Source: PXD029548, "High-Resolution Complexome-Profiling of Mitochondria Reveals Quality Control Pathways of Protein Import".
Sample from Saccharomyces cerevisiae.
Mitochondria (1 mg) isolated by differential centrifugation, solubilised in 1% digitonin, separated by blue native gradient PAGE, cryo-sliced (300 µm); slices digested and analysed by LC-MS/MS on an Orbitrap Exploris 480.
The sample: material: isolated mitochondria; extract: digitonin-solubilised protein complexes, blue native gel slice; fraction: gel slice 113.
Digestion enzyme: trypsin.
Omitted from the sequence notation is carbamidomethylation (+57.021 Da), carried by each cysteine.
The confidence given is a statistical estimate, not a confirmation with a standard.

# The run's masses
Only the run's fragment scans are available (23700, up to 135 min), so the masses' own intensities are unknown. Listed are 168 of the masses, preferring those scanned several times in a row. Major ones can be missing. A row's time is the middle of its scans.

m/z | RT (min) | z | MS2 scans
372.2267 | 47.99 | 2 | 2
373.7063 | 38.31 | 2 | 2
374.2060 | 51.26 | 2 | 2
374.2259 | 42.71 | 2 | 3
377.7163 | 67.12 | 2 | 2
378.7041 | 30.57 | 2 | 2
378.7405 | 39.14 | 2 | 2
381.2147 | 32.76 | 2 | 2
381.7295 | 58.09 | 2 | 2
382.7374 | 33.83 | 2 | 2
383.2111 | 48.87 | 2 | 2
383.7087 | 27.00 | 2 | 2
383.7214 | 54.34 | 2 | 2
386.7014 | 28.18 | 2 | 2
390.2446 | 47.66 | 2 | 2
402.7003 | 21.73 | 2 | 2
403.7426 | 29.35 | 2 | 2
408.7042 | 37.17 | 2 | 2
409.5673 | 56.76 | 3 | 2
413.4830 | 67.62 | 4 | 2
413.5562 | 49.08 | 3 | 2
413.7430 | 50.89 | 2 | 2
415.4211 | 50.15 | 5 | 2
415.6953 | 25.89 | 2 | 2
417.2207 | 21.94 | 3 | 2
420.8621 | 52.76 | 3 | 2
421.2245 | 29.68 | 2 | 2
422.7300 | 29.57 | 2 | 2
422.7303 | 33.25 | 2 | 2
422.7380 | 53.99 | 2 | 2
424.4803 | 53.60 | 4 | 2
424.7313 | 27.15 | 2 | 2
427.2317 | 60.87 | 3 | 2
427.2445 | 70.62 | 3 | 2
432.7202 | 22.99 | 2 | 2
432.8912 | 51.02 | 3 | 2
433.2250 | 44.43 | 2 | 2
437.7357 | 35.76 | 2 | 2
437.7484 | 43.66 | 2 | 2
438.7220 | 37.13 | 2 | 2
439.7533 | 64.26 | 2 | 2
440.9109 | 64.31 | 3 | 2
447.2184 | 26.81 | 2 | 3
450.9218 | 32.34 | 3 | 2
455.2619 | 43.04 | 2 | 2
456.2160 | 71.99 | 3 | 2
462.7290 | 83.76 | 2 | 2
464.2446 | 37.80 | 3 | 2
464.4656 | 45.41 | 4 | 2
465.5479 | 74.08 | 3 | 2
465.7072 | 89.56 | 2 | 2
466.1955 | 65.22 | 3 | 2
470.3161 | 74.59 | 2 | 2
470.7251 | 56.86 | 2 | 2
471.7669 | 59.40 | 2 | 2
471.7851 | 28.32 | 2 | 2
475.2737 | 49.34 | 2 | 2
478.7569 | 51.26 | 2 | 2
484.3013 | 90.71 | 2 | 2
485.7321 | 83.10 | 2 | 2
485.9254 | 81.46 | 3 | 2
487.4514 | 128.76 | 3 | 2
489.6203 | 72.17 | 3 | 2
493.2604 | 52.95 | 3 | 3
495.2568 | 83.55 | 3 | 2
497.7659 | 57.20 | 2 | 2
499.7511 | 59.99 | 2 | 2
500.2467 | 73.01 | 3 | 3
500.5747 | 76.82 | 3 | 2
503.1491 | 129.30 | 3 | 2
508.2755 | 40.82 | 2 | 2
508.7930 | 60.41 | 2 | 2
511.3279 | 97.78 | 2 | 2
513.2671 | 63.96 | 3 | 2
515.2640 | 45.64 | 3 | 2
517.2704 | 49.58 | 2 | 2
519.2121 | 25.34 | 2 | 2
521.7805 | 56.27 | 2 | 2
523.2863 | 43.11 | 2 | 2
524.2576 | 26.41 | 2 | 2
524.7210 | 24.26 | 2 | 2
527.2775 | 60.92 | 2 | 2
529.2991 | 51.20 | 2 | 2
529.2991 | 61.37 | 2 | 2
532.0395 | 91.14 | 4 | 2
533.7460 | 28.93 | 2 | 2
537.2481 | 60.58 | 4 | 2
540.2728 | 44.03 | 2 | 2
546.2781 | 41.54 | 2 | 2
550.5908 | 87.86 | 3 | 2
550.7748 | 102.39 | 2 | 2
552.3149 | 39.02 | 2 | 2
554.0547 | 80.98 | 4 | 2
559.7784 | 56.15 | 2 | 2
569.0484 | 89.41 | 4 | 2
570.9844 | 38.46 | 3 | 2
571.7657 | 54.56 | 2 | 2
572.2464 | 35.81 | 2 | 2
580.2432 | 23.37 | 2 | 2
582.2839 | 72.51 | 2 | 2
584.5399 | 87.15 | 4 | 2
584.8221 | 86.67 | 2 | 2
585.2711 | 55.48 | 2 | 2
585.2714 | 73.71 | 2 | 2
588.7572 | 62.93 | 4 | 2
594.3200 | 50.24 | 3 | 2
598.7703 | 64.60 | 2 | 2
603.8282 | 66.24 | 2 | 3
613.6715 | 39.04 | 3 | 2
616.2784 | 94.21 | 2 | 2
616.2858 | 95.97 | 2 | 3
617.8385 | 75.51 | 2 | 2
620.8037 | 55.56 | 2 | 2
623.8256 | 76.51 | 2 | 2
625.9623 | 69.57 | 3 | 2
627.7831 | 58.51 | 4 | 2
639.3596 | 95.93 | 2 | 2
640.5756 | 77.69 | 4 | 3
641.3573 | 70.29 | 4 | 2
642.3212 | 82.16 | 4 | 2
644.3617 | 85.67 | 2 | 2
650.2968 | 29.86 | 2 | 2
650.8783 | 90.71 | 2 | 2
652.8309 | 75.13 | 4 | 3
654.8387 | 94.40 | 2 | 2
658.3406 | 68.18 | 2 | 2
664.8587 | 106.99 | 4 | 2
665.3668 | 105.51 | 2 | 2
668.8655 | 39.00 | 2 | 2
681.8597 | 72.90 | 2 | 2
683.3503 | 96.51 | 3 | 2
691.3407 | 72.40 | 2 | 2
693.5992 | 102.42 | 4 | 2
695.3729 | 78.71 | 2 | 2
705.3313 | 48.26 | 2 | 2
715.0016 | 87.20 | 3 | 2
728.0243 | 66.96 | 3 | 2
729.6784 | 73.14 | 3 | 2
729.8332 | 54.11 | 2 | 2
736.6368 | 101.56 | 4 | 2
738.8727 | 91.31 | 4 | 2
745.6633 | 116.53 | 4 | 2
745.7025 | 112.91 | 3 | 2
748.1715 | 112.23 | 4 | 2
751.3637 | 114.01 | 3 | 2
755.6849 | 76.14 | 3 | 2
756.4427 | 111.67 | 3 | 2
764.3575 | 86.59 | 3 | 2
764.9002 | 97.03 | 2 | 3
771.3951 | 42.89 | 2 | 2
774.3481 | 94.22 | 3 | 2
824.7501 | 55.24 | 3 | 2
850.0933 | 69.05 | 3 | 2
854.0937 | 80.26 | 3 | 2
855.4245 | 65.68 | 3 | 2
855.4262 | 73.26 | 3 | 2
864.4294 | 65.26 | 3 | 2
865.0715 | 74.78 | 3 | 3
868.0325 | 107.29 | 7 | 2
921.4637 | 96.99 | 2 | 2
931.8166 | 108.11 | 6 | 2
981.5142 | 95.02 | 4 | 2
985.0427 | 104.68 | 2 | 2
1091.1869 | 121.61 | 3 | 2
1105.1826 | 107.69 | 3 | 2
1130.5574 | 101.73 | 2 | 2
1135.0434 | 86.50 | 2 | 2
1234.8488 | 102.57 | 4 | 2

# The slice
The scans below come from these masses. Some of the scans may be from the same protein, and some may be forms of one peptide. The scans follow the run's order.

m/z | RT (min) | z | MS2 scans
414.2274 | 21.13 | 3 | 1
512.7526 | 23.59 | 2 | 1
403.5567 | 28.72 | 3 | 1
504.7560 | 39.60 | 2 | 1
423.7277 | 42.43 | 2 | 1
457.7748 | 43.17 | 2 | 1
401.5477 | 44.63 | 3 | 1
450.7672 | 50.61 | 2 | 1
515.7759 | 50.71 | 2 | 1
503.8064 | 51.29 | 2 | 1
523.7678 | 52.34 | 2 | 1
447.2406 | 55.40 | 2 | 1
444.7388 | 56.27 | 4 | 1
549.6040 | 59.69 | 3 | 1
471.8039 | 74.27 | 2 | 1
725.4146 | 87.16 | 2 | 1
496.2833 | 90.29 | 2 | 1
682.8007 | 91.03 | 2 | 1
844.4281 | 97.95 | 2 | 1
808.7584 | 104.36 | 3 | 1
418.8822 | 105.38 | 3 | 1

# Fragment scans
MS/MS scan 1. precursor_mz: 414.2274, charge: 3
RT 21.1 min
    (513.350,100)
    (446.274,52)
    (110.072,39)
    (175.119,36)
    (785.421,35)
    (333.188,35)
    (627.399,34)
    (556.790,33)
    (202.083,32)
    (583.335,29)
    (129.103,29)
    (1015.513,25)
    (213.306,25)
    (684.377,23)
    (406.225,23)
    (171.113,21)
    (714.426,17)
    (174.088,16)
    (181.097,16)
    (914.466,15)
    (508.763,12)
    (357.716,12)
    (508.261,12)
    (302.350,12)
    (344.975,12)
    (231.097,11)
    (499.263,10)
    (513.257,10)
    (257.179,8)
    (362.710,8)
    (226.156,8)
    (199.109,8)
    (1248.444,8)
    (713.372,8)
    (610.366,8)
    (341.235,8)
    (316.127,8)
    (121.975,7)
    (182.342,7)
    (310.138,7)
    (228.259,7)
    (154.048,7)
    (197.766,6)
Call: KPTETTHLSAR
P(correct): 99%
Protein: Ergosterol biosynthetic protein 28 (ERG28, P40030)
Interpreted peaks: 110.072 immonium H, 171.113 int. PT-CO, 175.119 y1, 181.097 int. PT-H2O, 199.109 int. PT, 226.156 b2, 231.097 int. TE, 333.188 y3, 446.274 y4, 499.263 y9-H2O²⁺, 508.261 y9²⁺, 508.763 y9²⁺ 13C, 556.790 y10²⁺, 583.335 y5, 684.377 y6, 785.421 y7, 914.466 y8, 1015.513 y9

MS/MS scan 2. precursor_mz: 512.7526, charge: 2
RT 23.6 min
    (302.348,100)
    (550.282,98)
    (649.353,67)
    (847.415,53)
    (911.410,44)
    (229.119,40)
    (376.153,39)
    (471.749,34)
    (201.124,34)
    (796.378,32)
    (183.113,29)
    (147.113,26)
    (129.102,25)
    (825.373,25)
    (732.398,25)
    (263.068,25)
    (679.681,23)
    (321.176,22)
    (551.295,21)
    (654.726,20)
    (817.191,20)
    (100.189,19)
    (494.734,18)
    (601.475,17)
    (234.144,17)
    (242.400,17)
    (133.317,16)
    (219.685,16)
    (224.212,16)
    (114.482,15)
Call: LDM(ox)VTQSSK
P(correct): 99%
Protein: Nuclear control of ATPase protein 2 (NCA2, Q12374)
Interpreted peaks: 129.102 y1-H2O, 147.113 y1, 201.124 a2, 229.119 b2, 234.144 y2, 263.068 int. DM(ox), 321.176 y3, 376.153 b3, 550.282 y5, 649.353 y6, 796.378 y7, 847.415 y8-CH4SO, 911.410 y8

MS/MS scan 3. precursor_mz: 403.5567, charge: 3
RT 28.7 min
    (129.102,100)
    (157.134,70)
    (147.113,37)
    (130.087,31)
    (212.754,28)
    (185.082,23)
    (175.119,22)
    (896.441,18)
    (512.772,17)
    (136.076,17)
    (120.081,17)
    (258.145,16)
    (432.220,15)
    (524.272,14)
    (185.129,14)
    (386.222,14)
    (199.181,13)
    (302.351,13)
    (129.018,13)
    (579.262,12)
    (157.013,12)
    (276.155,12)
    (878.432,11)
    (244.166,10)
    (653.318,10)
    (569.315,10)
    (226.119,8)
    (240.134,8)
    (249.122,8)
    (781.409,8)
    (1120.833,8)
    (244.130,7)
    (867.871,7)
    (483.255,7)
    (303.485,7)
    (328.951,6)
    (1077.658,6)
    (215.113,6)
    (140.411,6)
Call: ALKDKETFEK
P(correct): 99%
Protein: Probable electron transfer flavoprotein subunit alpha, mitochondrial (AIM45, Q12480)
Interpreted peaks: 120.081 immonium F, 129.102 y1-H2O, 130.087 y1-NH3, 147.113 y1, 157.134 a2, 185.129 b2, 244.130 int. KD, 249.122 int. TF, 258.145 y2-H2O, 276.155 y2, 512.772 y8²⁺, 524.272 y4, 569.315 y9²⁺, 653.318 y5, 781.409 y6, 878.432 y7-H2O, 896.441 y7

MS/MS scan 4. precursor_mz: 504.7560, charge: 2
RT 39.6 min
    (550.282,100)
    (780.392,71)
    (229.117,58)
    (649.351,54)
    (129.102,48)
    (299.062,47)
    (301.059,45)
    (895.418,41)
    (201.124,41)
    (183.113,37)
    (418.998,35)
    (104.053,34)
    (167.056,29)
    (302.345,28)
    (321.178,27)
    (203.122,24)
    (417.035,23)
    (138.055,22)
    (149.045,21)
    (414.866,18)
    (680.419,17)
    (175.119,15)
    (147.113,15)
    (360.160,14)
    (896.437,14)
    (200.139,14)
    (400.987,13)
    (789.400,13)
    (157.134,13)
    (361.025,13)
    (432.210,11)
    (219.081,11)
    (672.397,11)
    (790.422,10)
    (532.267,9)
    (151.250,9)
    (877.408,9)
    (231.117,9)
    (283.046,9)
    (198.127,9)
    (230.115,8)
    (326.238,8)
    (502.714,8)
Compared with scan 2, the neutral mass is about 15.99 Da lighter. Shared peaks include that scan's b2, y1, y3, y5 and y6. Shifted by that mass: that scan's b3 to 360.160, y7 to 780.392, y8 to 895.418.
Call: LDMVTQSSK
P(correct): 99%
Protein: Nuclear control of ATPase protein 2 (NCA2, Q12374)
Interpreted peaks: 104.053 immonium M, 129.102 y1-H2O, 147.113 y1, 201.124 a2, 203.122 int. MV-CO, 229.117 b2, 230.115 int. TQ, 231.117 int. MV, 321.178 y3, 360.160 b3, 432.210 y4-NH3, 532.267 y5-H2O, 550.282 y5, 649.351 y6, 780.392 y7, 877.408 y8-H2O, 895.418 y8

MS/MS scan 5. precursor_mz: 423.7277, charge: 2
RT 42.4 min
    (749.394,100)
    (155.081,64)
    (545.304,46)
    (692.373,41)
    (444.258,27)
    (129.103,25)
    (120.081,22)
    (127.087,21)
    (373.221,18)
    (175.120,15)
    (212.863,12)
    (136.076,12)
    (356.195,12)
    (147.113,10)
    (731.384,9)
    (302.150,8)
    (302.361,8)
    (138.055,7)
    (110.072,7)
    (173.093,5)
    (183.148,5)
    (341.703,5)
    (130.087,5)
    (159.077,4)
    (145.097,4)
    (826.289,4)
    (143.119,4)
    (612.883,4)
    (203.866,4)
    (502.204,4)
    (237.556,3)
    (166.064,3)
Call: PGFTAPTR
P(correct): 99%
Protein: Protein ISD11 (ISD11, Q6Q560)
Interpreted peaks: 120.081 immonium F, 127.087 a2, 145.097 int. TA-CO, 155.081 b2, 173.093 int. TA, 175.120 y1, 302.150 b3, 356.195 y3-NH3, 373.221 y3, 444.258 y4, 545.304 y5, 692.373 y6, 731.384 y7-H2O, 749.394 y7

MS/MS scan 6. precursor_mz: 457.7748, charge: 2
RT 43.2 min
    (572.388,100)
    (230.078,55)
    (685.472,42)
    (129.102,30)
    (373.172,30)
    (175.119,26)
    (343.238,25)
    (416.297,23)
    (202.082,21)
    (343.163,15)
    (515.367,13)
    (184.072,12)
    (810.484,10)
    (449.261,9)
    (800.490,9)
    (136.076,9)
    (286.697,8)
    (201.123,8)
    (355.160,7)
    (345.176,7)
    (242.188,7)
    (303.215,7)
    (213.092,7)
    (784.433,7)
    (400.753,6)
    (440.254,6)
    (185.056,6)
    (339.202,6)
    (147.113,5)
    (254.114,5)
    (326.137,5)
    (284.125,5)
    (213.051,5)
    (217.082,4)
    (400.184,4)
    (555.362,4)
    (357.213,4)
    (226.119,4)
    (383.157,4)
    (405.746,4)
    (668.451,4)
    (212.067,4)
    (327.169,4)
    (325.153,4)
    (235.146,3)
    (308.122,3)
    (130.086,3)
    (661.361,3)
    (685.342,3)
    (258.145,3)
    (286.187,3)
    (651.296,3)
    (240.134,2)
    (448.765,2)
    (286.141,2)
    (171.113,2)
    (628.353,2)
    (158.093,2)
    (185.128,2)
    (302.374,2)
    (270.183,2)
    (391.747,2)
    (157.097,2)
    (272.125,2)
Call: NDLGVLKR
P(correct): 99%
Protein: Protein ISD11 (ISD11, Q6Q560)
Interpreted peaks: 129.102 int. GV-CO, 157.097 int. GV, 158.093 y1-NH3, 171.113 int. LG, 175.119 y1, 202.082 a2, 212.067 b2-H2O, 213.051 b2-NH3, 230.078 b2, 242.188 int. LK, 270.183 int. LGV, 286.141 int. DLG, 286.187 y2-NH3, 286.697 y5²⁺, 303.215 y2, 325.153 b3-H2O, 326.137 b3-NH3, 343.163 b3, 343.238 y6²⁺, 383.157 b4-NH3, 391.747 y7-H2O²⁺, 400.184 b4, 400.753 y7²⁺, 416.297 y3, 448.765 prec-H2O²⁺, 449.261 prec-NH3²⁺, 515.367 y4, 555.362 y5-NH3, 572.388 y5, 668.451 y6-NH3, 685.472 y6, 800.490 y7

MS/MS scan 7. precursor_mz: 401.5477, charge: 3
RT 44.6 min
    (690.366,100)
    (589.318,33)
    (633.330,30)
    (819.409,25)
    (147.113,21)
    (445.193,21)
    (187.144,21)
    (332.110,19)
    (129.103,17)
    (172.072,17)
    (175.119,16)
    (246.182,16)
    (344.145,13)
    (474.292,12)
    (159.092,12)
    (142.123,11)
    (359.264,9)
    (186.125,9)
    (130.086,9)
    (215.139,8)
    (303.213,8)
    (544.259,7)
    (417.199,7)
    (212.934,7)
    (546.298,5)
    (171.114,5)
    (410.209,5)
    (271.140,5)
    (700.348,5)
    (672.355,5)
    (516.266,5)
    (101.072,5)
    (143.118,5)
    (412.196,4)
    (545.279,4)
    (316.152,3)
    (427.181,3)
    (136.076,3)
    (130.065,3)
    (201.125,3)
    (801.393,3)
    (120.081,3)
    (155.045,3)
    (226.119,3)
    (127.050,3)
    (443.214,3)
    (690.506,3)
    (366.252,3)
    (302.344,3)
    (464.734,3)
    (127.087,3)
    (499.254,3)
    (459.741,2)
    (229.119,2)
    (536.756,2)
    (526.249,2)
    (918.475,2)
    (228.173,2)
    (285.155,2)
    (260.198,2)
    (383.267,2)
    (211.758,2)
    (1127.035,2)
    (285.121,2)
Call: LGNVWSNEKR
P(correct): 99%
Protein: Nuclear control of ATPase protein 2 (NCA2, Q12374)
Interpreted peaks: 143.118 a2, 159.092 immonium W, 171.114 b2, 175.119 y1, 271.140 int. GNV, 285.155 b3, 303.213 y2, 410.209 y6²⁺, 459.741 y7²⁺, 536.756 y9-NH3²⁺, 545.279 y9²⁺, 546.298 y4, 633.330 y5, 801.393 y6-H2O, 819.409 y6, 918.475 y7

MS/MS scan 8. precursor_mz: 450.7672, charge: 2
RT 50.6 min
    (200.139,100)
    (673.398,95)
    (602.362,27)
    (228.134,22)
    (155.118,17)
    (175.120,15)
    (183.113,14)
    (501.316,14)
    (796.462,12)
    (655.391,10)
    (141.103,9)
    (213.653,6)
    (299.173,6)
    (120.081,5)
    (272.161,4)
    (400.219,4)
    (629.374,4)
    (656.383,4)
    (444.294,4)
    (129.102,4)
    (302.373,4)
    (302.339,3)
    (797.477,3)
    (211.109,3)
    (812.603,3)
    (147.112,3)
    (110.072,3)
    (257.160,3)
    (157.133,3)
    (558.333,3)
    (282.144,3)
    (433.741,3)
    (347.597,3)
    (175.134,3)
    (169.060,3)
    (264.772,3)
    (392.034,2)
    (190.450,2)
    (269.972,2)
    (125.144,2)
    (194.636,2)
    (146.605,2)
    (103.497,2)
Call: NIATGGLVR
P(correct): 99%
Protein: Nuclear control of ATPase protein 2 (NCA2, Q12374)
Interpreted peaks: 175.120 y1, 200.139 a2, 211.109 b2-NH3, 228.134 b2, 257.160 y2-NH3, 282.144 b3-NH3, 299.173 b3, 400.219 b4, 444.294 y4, 501.316 y5, 602.362 y6, 655.391 y7-H2O, 656.383 y7-NH3, 673.398 y7

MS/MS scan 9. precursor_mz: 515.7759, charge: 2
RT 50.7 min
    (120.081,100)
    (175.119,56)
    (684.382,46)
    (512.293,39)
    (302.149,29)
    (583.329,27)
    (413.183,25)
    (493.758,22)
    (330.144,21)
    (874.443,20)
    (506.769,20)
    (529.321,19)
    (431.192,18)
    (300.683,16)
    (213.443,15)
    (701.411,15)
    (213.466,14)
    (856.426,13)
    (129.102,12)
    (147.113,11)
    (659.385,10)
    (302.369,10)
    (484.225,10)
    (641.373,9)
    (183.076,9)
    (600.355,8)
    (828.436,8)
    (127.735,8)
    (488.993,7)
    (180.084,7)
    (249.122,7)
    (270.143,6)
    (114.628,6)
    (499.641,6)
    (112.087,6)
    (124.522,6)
Call: (fo)-PGFTAPTRR
P(correct): 90%
Protein: Protein ISD11 (ISD11, Q6Q560)
Interpreted peaks: 112.087 immonium R-NH3, 120.081 immonium F, 175.119 y1, 183.076 b2, 249.122 int. FT, 270.143 int. TAP, 300.683 y5²⁺, 302.149 a3, 330.144 b3, 413.183 b4-H2O, 431.192 b4, 506.769 prec-H2O²⁺, 512.293 y4-NH3, 529.321 y4, 583.329 y5-NH3, 600.355 y5, 684.382 y6-NH3, 701.411 y6, 828.436 a8, 856.426 b8

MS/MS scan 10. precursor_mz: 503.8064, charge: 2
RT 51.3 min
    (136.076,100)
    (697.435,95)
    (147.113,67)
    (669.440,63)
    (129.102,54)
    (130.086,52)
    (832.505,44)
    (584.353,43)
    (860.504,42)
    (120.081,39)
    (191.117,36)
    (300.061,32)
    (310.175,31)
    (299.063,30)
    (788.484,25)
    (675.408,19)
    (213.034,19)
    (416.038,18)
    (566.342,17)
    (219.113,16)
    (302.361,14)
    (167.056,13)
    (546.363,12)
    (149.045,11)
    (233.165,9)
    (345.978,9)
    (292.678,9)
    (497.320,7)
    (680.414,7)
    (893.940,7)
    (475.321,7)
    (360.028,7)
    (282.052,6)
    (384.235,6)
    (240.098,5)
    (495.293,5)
Call: RQVLSLYK
P(correct): 80%
Protein: Protein ISD11 (ISD11, Q6Q560), if the peptide is right
Interpreted peaks: 129.102 y1-H2O, 130.086 y1-NH3, 136.076 immonium Y, 147.113 y1, 292.678 b5²⁺, 310.175 y2, 384.235 b3, 495.293 prec-NH3²⁺, 497.320 b4, 566.342 b5-H2O, 584.353 b5, 669.440 a6, 680.414 b6-NH3, 697.435 b6, 832.505 y7-H2O, 860.504 b7

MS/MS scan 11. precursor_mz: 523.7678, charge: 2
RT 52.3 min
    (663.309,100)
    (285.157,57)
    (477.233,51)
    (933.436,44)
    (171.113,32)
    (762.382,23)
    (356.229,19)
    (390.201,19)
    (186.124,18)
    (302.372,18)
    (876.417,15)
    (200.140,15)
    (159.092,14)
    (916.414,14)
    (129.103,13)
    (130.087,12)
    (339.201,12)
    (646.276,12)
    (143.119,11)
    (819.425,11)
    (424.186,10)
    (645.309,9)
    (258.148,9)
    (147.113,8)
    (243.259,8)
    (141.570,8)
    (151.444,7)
Against scan 7, this peptide measures about 156.10 Da lighter. Shared peaks include scan 7's b2 and b3. Shifted by that mass: that scan's y2 to 147.113 (y1 here), y4 to 390.201 (y3 here), y5 to 477.233 (y4 here), y6 to 663.309 (y5 here), y7 to 762.382 (y6 here).
Call: LGNVWSNEK
P(correct): 99%
Protein: Nuclear control of ATPase protein 2 (NCA2, Q12374)
Interpreted peaks: 129.103 y1-H2O, 130.087 y1-NH3, 143.119 a2, 147.113 y1, 159.092 immonium W, 171.113 b2, 258.148 y2-H2O, 285.157 b3, 390.201 y3, 477.233 y4, 645.309 y5-H2O, 646.276 y5-NH3, 663.309 y5, 762.382 y6, 876.417 y7, 916.414 y8-NH3, 933.436 y8

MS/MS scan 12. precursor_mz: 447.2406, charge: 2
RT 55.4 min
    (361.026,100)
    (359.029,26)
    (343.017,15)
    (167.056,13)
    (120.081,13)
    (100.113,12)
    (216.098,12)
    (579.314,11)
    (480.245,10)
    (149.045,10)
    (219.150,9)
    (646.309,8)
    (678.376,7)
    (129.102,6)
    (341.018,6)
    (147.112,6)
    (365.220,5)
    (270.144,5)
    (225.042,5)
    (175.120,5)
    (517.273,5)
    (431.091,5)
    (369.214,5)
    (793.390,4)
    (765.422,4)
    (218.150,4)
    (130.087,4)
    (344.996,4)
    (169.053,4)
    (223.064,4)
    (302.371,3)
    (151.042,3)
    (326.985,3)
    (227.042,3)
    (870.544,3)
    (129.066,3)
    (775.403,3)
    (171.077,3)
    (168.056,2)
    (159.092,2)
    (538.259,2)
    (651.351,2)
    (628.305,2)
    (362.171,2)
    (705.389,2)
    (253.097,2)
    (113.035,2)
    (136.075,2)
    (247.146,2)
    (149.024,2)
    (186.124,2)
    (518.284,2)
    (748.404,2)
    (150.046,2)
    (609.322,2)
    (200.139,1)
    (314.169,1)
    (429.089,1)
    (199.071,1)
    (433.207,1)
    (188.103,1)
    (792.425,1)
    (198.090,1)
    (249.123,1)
Call: TNVVDFAK
P(correct): 99%
Protein: Nuclear control of ATPase protein 2 (NCA2, Q12374)
Interpreted peaks: 120.081 immonium F, 129.102 y1-H2O, 130.087 y1-NH3, 147.112 y1, 188.103 a2, 198.090 b2-H2O, 199.071 b2-NH3, 200.139 y2-H2O, 216.098 b2, 218.150 y2, 314.169 int. VVD, 362.171 int. VDF, 365.220 y3, 433.207 int. VDFA, 480.245 y4, 579.314 y5, 678.376 y6, 775.403 y7-NH3, 792.425 y7

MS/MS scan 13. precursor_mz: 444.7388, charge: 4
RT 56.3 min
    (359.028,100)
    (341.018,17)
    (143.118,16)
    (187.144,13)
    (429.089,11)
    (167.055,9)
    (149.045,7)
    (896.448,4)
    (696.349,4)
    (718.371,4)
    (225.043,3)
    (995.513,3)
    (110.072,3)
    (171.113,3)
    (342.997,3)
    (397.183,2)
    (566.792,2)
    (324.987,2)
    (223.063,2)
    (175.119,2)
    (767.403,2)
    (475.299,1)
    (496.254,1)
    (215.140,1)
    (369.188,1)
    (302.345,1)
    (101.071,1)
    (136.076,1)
Call: GITISTAHVEYETAKR
P(correct): 99%
Protein: Elongation factor Tu, mitochondrial (TUF1, P02992)
Interpreted peaks: 110.072 immonium H, 136.076 immonium Y, 143.118 a2, 171.113 b2, 175.119 y1, 475.299 y4, 566.792 y9²⁺, 696.349 y12²⁺, 767.403 y6, 896.448 y7, 995.513 y8

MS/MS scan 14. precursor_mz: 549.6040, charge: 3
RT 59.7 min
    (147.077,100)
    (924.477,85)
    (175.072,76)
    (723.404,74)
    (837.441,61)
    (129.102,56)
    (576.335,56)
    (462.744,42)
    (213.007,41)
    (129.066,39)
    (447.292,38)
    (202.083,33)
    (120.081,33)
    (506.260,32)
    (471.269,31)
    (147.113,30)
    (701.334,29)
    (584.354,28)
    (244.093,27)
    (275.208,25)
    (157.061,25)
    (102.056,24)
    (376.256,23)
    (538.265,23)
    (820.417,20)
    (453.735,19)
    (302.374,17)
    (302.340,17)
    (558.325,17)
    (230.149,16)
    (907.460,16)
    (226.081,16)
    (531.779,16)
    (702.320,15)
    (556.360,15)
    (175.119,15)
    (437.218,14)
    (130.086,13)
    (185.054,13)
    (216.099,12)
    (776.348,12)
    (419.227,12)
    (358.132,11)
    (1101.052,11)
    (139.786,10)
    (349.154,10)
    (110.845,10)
Call: RQSVISQM(ox)YTFDR
P(correct): 90%
Protein: Protein ISD11 (ISD11, Q6Q560)
Interpreted peaks: 120.081 immonium F, 175.119 y1, 437.218 y3, 471.269 b4, 538.265 y4, 556.360 a5, 584.354 b5, 701.334 y5

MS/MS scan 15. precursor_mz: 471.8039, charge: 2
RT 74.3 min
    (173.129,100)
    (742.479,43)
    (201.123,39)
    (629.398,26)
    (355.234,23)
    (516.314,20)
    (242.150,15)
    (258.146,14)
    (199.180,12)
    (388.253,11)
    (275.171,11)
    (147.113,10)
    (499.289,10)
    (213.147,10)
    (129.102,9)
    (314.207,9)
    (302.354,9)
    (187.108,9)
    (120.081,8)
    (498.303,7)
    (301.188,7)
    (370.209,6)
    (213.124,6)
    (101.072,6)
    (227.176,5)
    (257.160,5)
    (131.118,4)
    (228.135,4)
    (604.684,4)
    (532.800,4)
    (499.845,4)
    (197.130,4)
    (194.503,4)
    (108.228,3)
Call: SLLIQLQK
P(correct): 99%
Protein: Nuclear control of ATPase protein 2 (NCA2, Q12374)
Interpreted peaks: 101.072 immonium Q, 129.102 y1-H2O, 147.113 y1, 173.129 a2, 199.180 int. LL-CO, 201.123 b2, 227.176 int. LL, 242.150 int. IQ, 257.160 y2-H2O, 258.146 y2-NH3, 275.171 y2, 314.207 b3, 355.234 int. LIQ, 370.209 int. QLQ, 388.253 y3, 498.303 y4-H2O, 499.289 y4-NH3, 516.314 y4, 629.398 y5, 742.479 y6

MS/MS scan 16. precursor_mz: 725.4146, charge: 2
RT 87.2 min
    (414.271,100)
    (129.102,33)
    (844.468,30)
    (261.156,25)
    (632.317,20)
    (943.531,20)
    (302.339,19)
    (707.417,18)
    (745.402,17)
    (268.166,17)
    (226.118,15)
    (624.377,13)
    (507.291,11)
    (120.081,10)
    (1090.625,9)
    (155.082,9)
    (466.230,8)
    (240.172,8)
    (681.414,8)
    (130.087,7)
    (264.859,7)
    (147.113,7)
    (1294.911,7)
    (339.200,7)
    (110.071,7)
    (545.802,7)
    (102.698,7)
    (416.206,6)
Call: (pyro)-QVGVQHIVVFVNK
P(correct): 99%
Protein: Elongation factor Tu, mitochondrial (TUF1, P02992)
Interpreted peaks: 110.071 immonium H, 120.081 immonium F, 129.102 y1-H2O, 130.087 y1-NH3, 147.113 y1, 261.156 y2, 507.291 y4, 545.802 b10²⁺, 632.317 b6, 745.402 b7, 844.468 b8, 943.531 b9

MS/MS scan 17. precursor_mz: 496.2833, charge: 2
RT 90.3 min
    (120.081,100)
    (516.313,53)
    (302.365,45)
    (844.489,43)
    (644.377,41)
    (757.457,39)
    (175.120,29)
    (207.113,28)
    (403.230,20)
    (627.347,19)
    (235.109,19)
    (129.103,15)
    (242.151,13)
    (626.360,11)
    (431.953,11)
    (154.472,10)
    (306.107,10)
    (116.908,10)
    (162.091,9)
Call: FSLQLLDR
P(correct): 99%
Protein: Protein MNE1 (MNE1, P24720)
Interpreted peaks: 120.081 immonium F, 175.120 y1, 207.113 a2, 235.109 b2, 242.151 int. LQ, 403.230 y3, 516.313 y4, 626.360 y5-H2O, 627.347 y5-NH3, 644.377 y5, 757.457 y6, 844.489 y7

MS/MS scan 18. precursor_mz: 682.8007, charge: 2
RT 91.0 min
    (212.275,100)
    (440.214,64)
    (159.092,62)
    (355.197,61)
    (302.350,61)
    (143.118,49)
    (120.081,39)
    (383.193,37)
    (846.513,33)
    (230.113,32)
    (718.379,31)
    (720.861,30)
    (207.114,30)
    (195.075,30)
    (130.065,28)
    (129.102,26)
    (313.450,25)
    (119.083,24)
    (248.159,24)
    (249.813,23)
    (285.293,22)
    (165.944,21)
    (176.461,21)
Call: no confident match

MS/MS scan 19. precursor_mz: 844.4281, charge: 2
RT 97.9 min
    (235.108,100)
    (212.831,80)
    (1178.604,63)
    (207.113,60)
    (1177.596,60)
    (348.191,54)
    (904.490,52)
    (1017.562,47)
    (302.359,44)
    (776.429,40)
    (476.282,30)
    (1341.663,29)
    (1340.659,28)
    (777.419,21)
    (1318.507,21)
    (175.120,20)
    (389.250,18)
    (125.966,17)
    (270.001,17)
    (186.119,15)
Call: SFLYCLQNSVSTIR
P(correct): 99%
Protein: Nuclear control of ATPase protein 2 (NCA2, Q12374)
Interpreted peaks: 175.120 y1, 207.113 a2, 235.108 b2, 348.191 b3, 389.250 y3, 476.282 y4, 776.429 y7, 904.490 y8, 1017.562 y9, 1177.596 y10, 1178.604 y10 13C, 1340.659 y11, 1341.663 y11 13C

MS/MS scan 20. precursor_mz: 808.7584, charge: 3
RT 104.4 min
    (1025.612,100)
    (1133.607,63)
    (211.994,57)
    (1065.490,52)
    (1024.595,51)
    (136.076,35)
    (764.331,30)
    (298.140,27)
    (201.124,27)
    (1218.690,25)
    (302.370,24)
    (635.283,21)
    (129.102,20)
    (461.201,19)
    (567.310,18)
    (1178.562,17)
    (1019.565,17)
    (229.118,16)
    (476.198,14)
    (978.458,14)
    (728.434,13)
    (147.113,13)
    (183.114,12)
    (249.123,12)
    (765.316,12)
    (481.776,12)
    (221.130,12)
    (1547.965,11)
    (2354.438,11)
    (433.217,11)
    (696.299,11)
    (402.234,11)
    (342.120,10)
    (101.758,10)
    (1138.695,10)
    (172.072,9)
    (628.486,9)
Call: TFIRPIYAGNIISTIECQAEK
P(correct): 99%
Protein: Probable electron transfer flavoprotein subunit alpha, mitochondrial (AIM45, Q12480)
Interpreted peaks: 129.102 y1-H2O, 136.076 immonium Y, 147.113 y1, 221.130 a2, 249.123 b2, 481.776 b8²⁺, 567.310 b10²⁺, 635.283 y5, 728.434 b6, 764.331 y6, 978.458 y8, 1019.565 b9, 1065.490 y9, 1133.607 b10, 1178.562 y10

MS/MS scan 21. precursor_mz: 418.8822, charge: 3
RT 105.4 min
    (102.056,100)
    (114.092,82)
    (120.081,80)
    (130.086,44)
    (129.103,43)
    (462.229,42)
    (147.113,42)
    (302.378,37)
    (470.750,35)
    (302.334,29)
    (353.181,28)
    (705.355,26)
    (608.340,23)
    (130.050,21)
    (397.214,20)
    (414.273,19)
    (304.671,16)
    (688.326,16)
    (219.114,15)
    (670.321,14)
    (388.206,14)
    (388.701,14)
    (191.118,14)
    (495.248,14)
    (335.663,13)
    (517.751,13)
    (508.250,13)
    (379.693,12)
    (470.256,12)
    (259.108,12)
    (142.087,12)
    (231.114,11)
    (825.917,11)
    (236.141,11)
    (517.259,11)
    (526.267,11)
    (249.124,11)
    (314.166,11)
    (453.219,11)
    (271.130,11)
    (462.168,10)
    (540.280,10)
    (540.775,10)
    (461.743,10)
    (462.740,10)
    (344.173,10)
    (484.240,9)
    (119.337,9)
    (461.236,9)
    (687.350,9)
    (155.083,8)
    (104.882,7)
Call: unidentified

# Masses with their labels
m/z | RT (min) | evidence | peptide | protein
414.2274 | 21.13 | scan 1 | KPTETTHLSAR | ERG28
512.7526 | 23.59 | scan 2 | LDM(ox)VTQSSK | NCA2
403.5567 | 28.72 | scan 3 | ALKDKETFEK | AIM45
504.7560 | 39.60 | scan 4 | LDMVTQSSK | NCA2
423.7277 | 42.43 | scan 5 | PGFTAPTR | ISD11
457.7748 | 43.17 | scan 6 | NDLGVLKR | ISD11
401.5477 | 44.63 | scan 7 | LGNVWSNEKR | NCA2
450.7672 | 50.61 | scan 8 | NIATGGLVR | NCA2
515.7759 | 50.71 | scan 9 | (fo)-PGFTAPTRR | ISD11
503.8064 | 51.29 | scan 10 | RQVLSLYK (uncertain) | ISD11, if the peptide is right
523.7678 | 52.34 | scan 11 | LGNVWSNEK | NCA2
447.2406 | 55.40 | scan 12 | TNVVDFAK | NCA2
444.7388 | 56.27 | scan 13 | GITISTAHVEYETAKR | TUF1
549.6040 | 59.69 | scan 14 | RQSVISQM(ox)YTFDR | ISD11
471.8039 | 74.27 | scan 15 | SLLIQLQK | NCA2
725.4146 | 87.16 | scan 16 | (pyro)-QVGVQHIVVFVNK | TUF1
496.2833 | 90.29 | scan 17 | FSLQLLDR | MNE1
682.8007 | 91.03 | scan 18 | unknown | -
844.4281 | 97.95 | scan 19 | SFLYCLQNSVSTIR | NCA2
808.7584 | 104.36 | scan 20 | TFIRPIYAGNIISTIECQAEK | AIM45
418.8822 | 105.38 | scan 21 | unknown | -

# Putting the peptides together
- Scans 2, 4, 7, 8, 11, 12, 15 and 19: 7 peptides of Nuclear control of ATPase protein 2 (NCA2, Q12374). These scans cover residues 147-160, 234-242, 352-359, 451-467 and 515-524 of its 616 residues.
- Scans 3 and 20: 2 peptides of Probable electron transfer flavoprotein subunit alpha, mitochondrial (AIM45, Q12480). These scans cover residues 150-170 and 233-242 of its 344 residues.
- Scans 5, 6, 9 and 14: 4 peptides of Protein ISD11 (ISD11, Q6Q560). These scans cover residues 2-10 and 64-83 of its 94 residues. Scan 10 may belong here too.
- Scans 13 and 16: 2 peptides of Elongation factor Tu, mitochondrial (TUF1, P02992). These scans cover residues 96-111 and 161-173 of its 437 residues.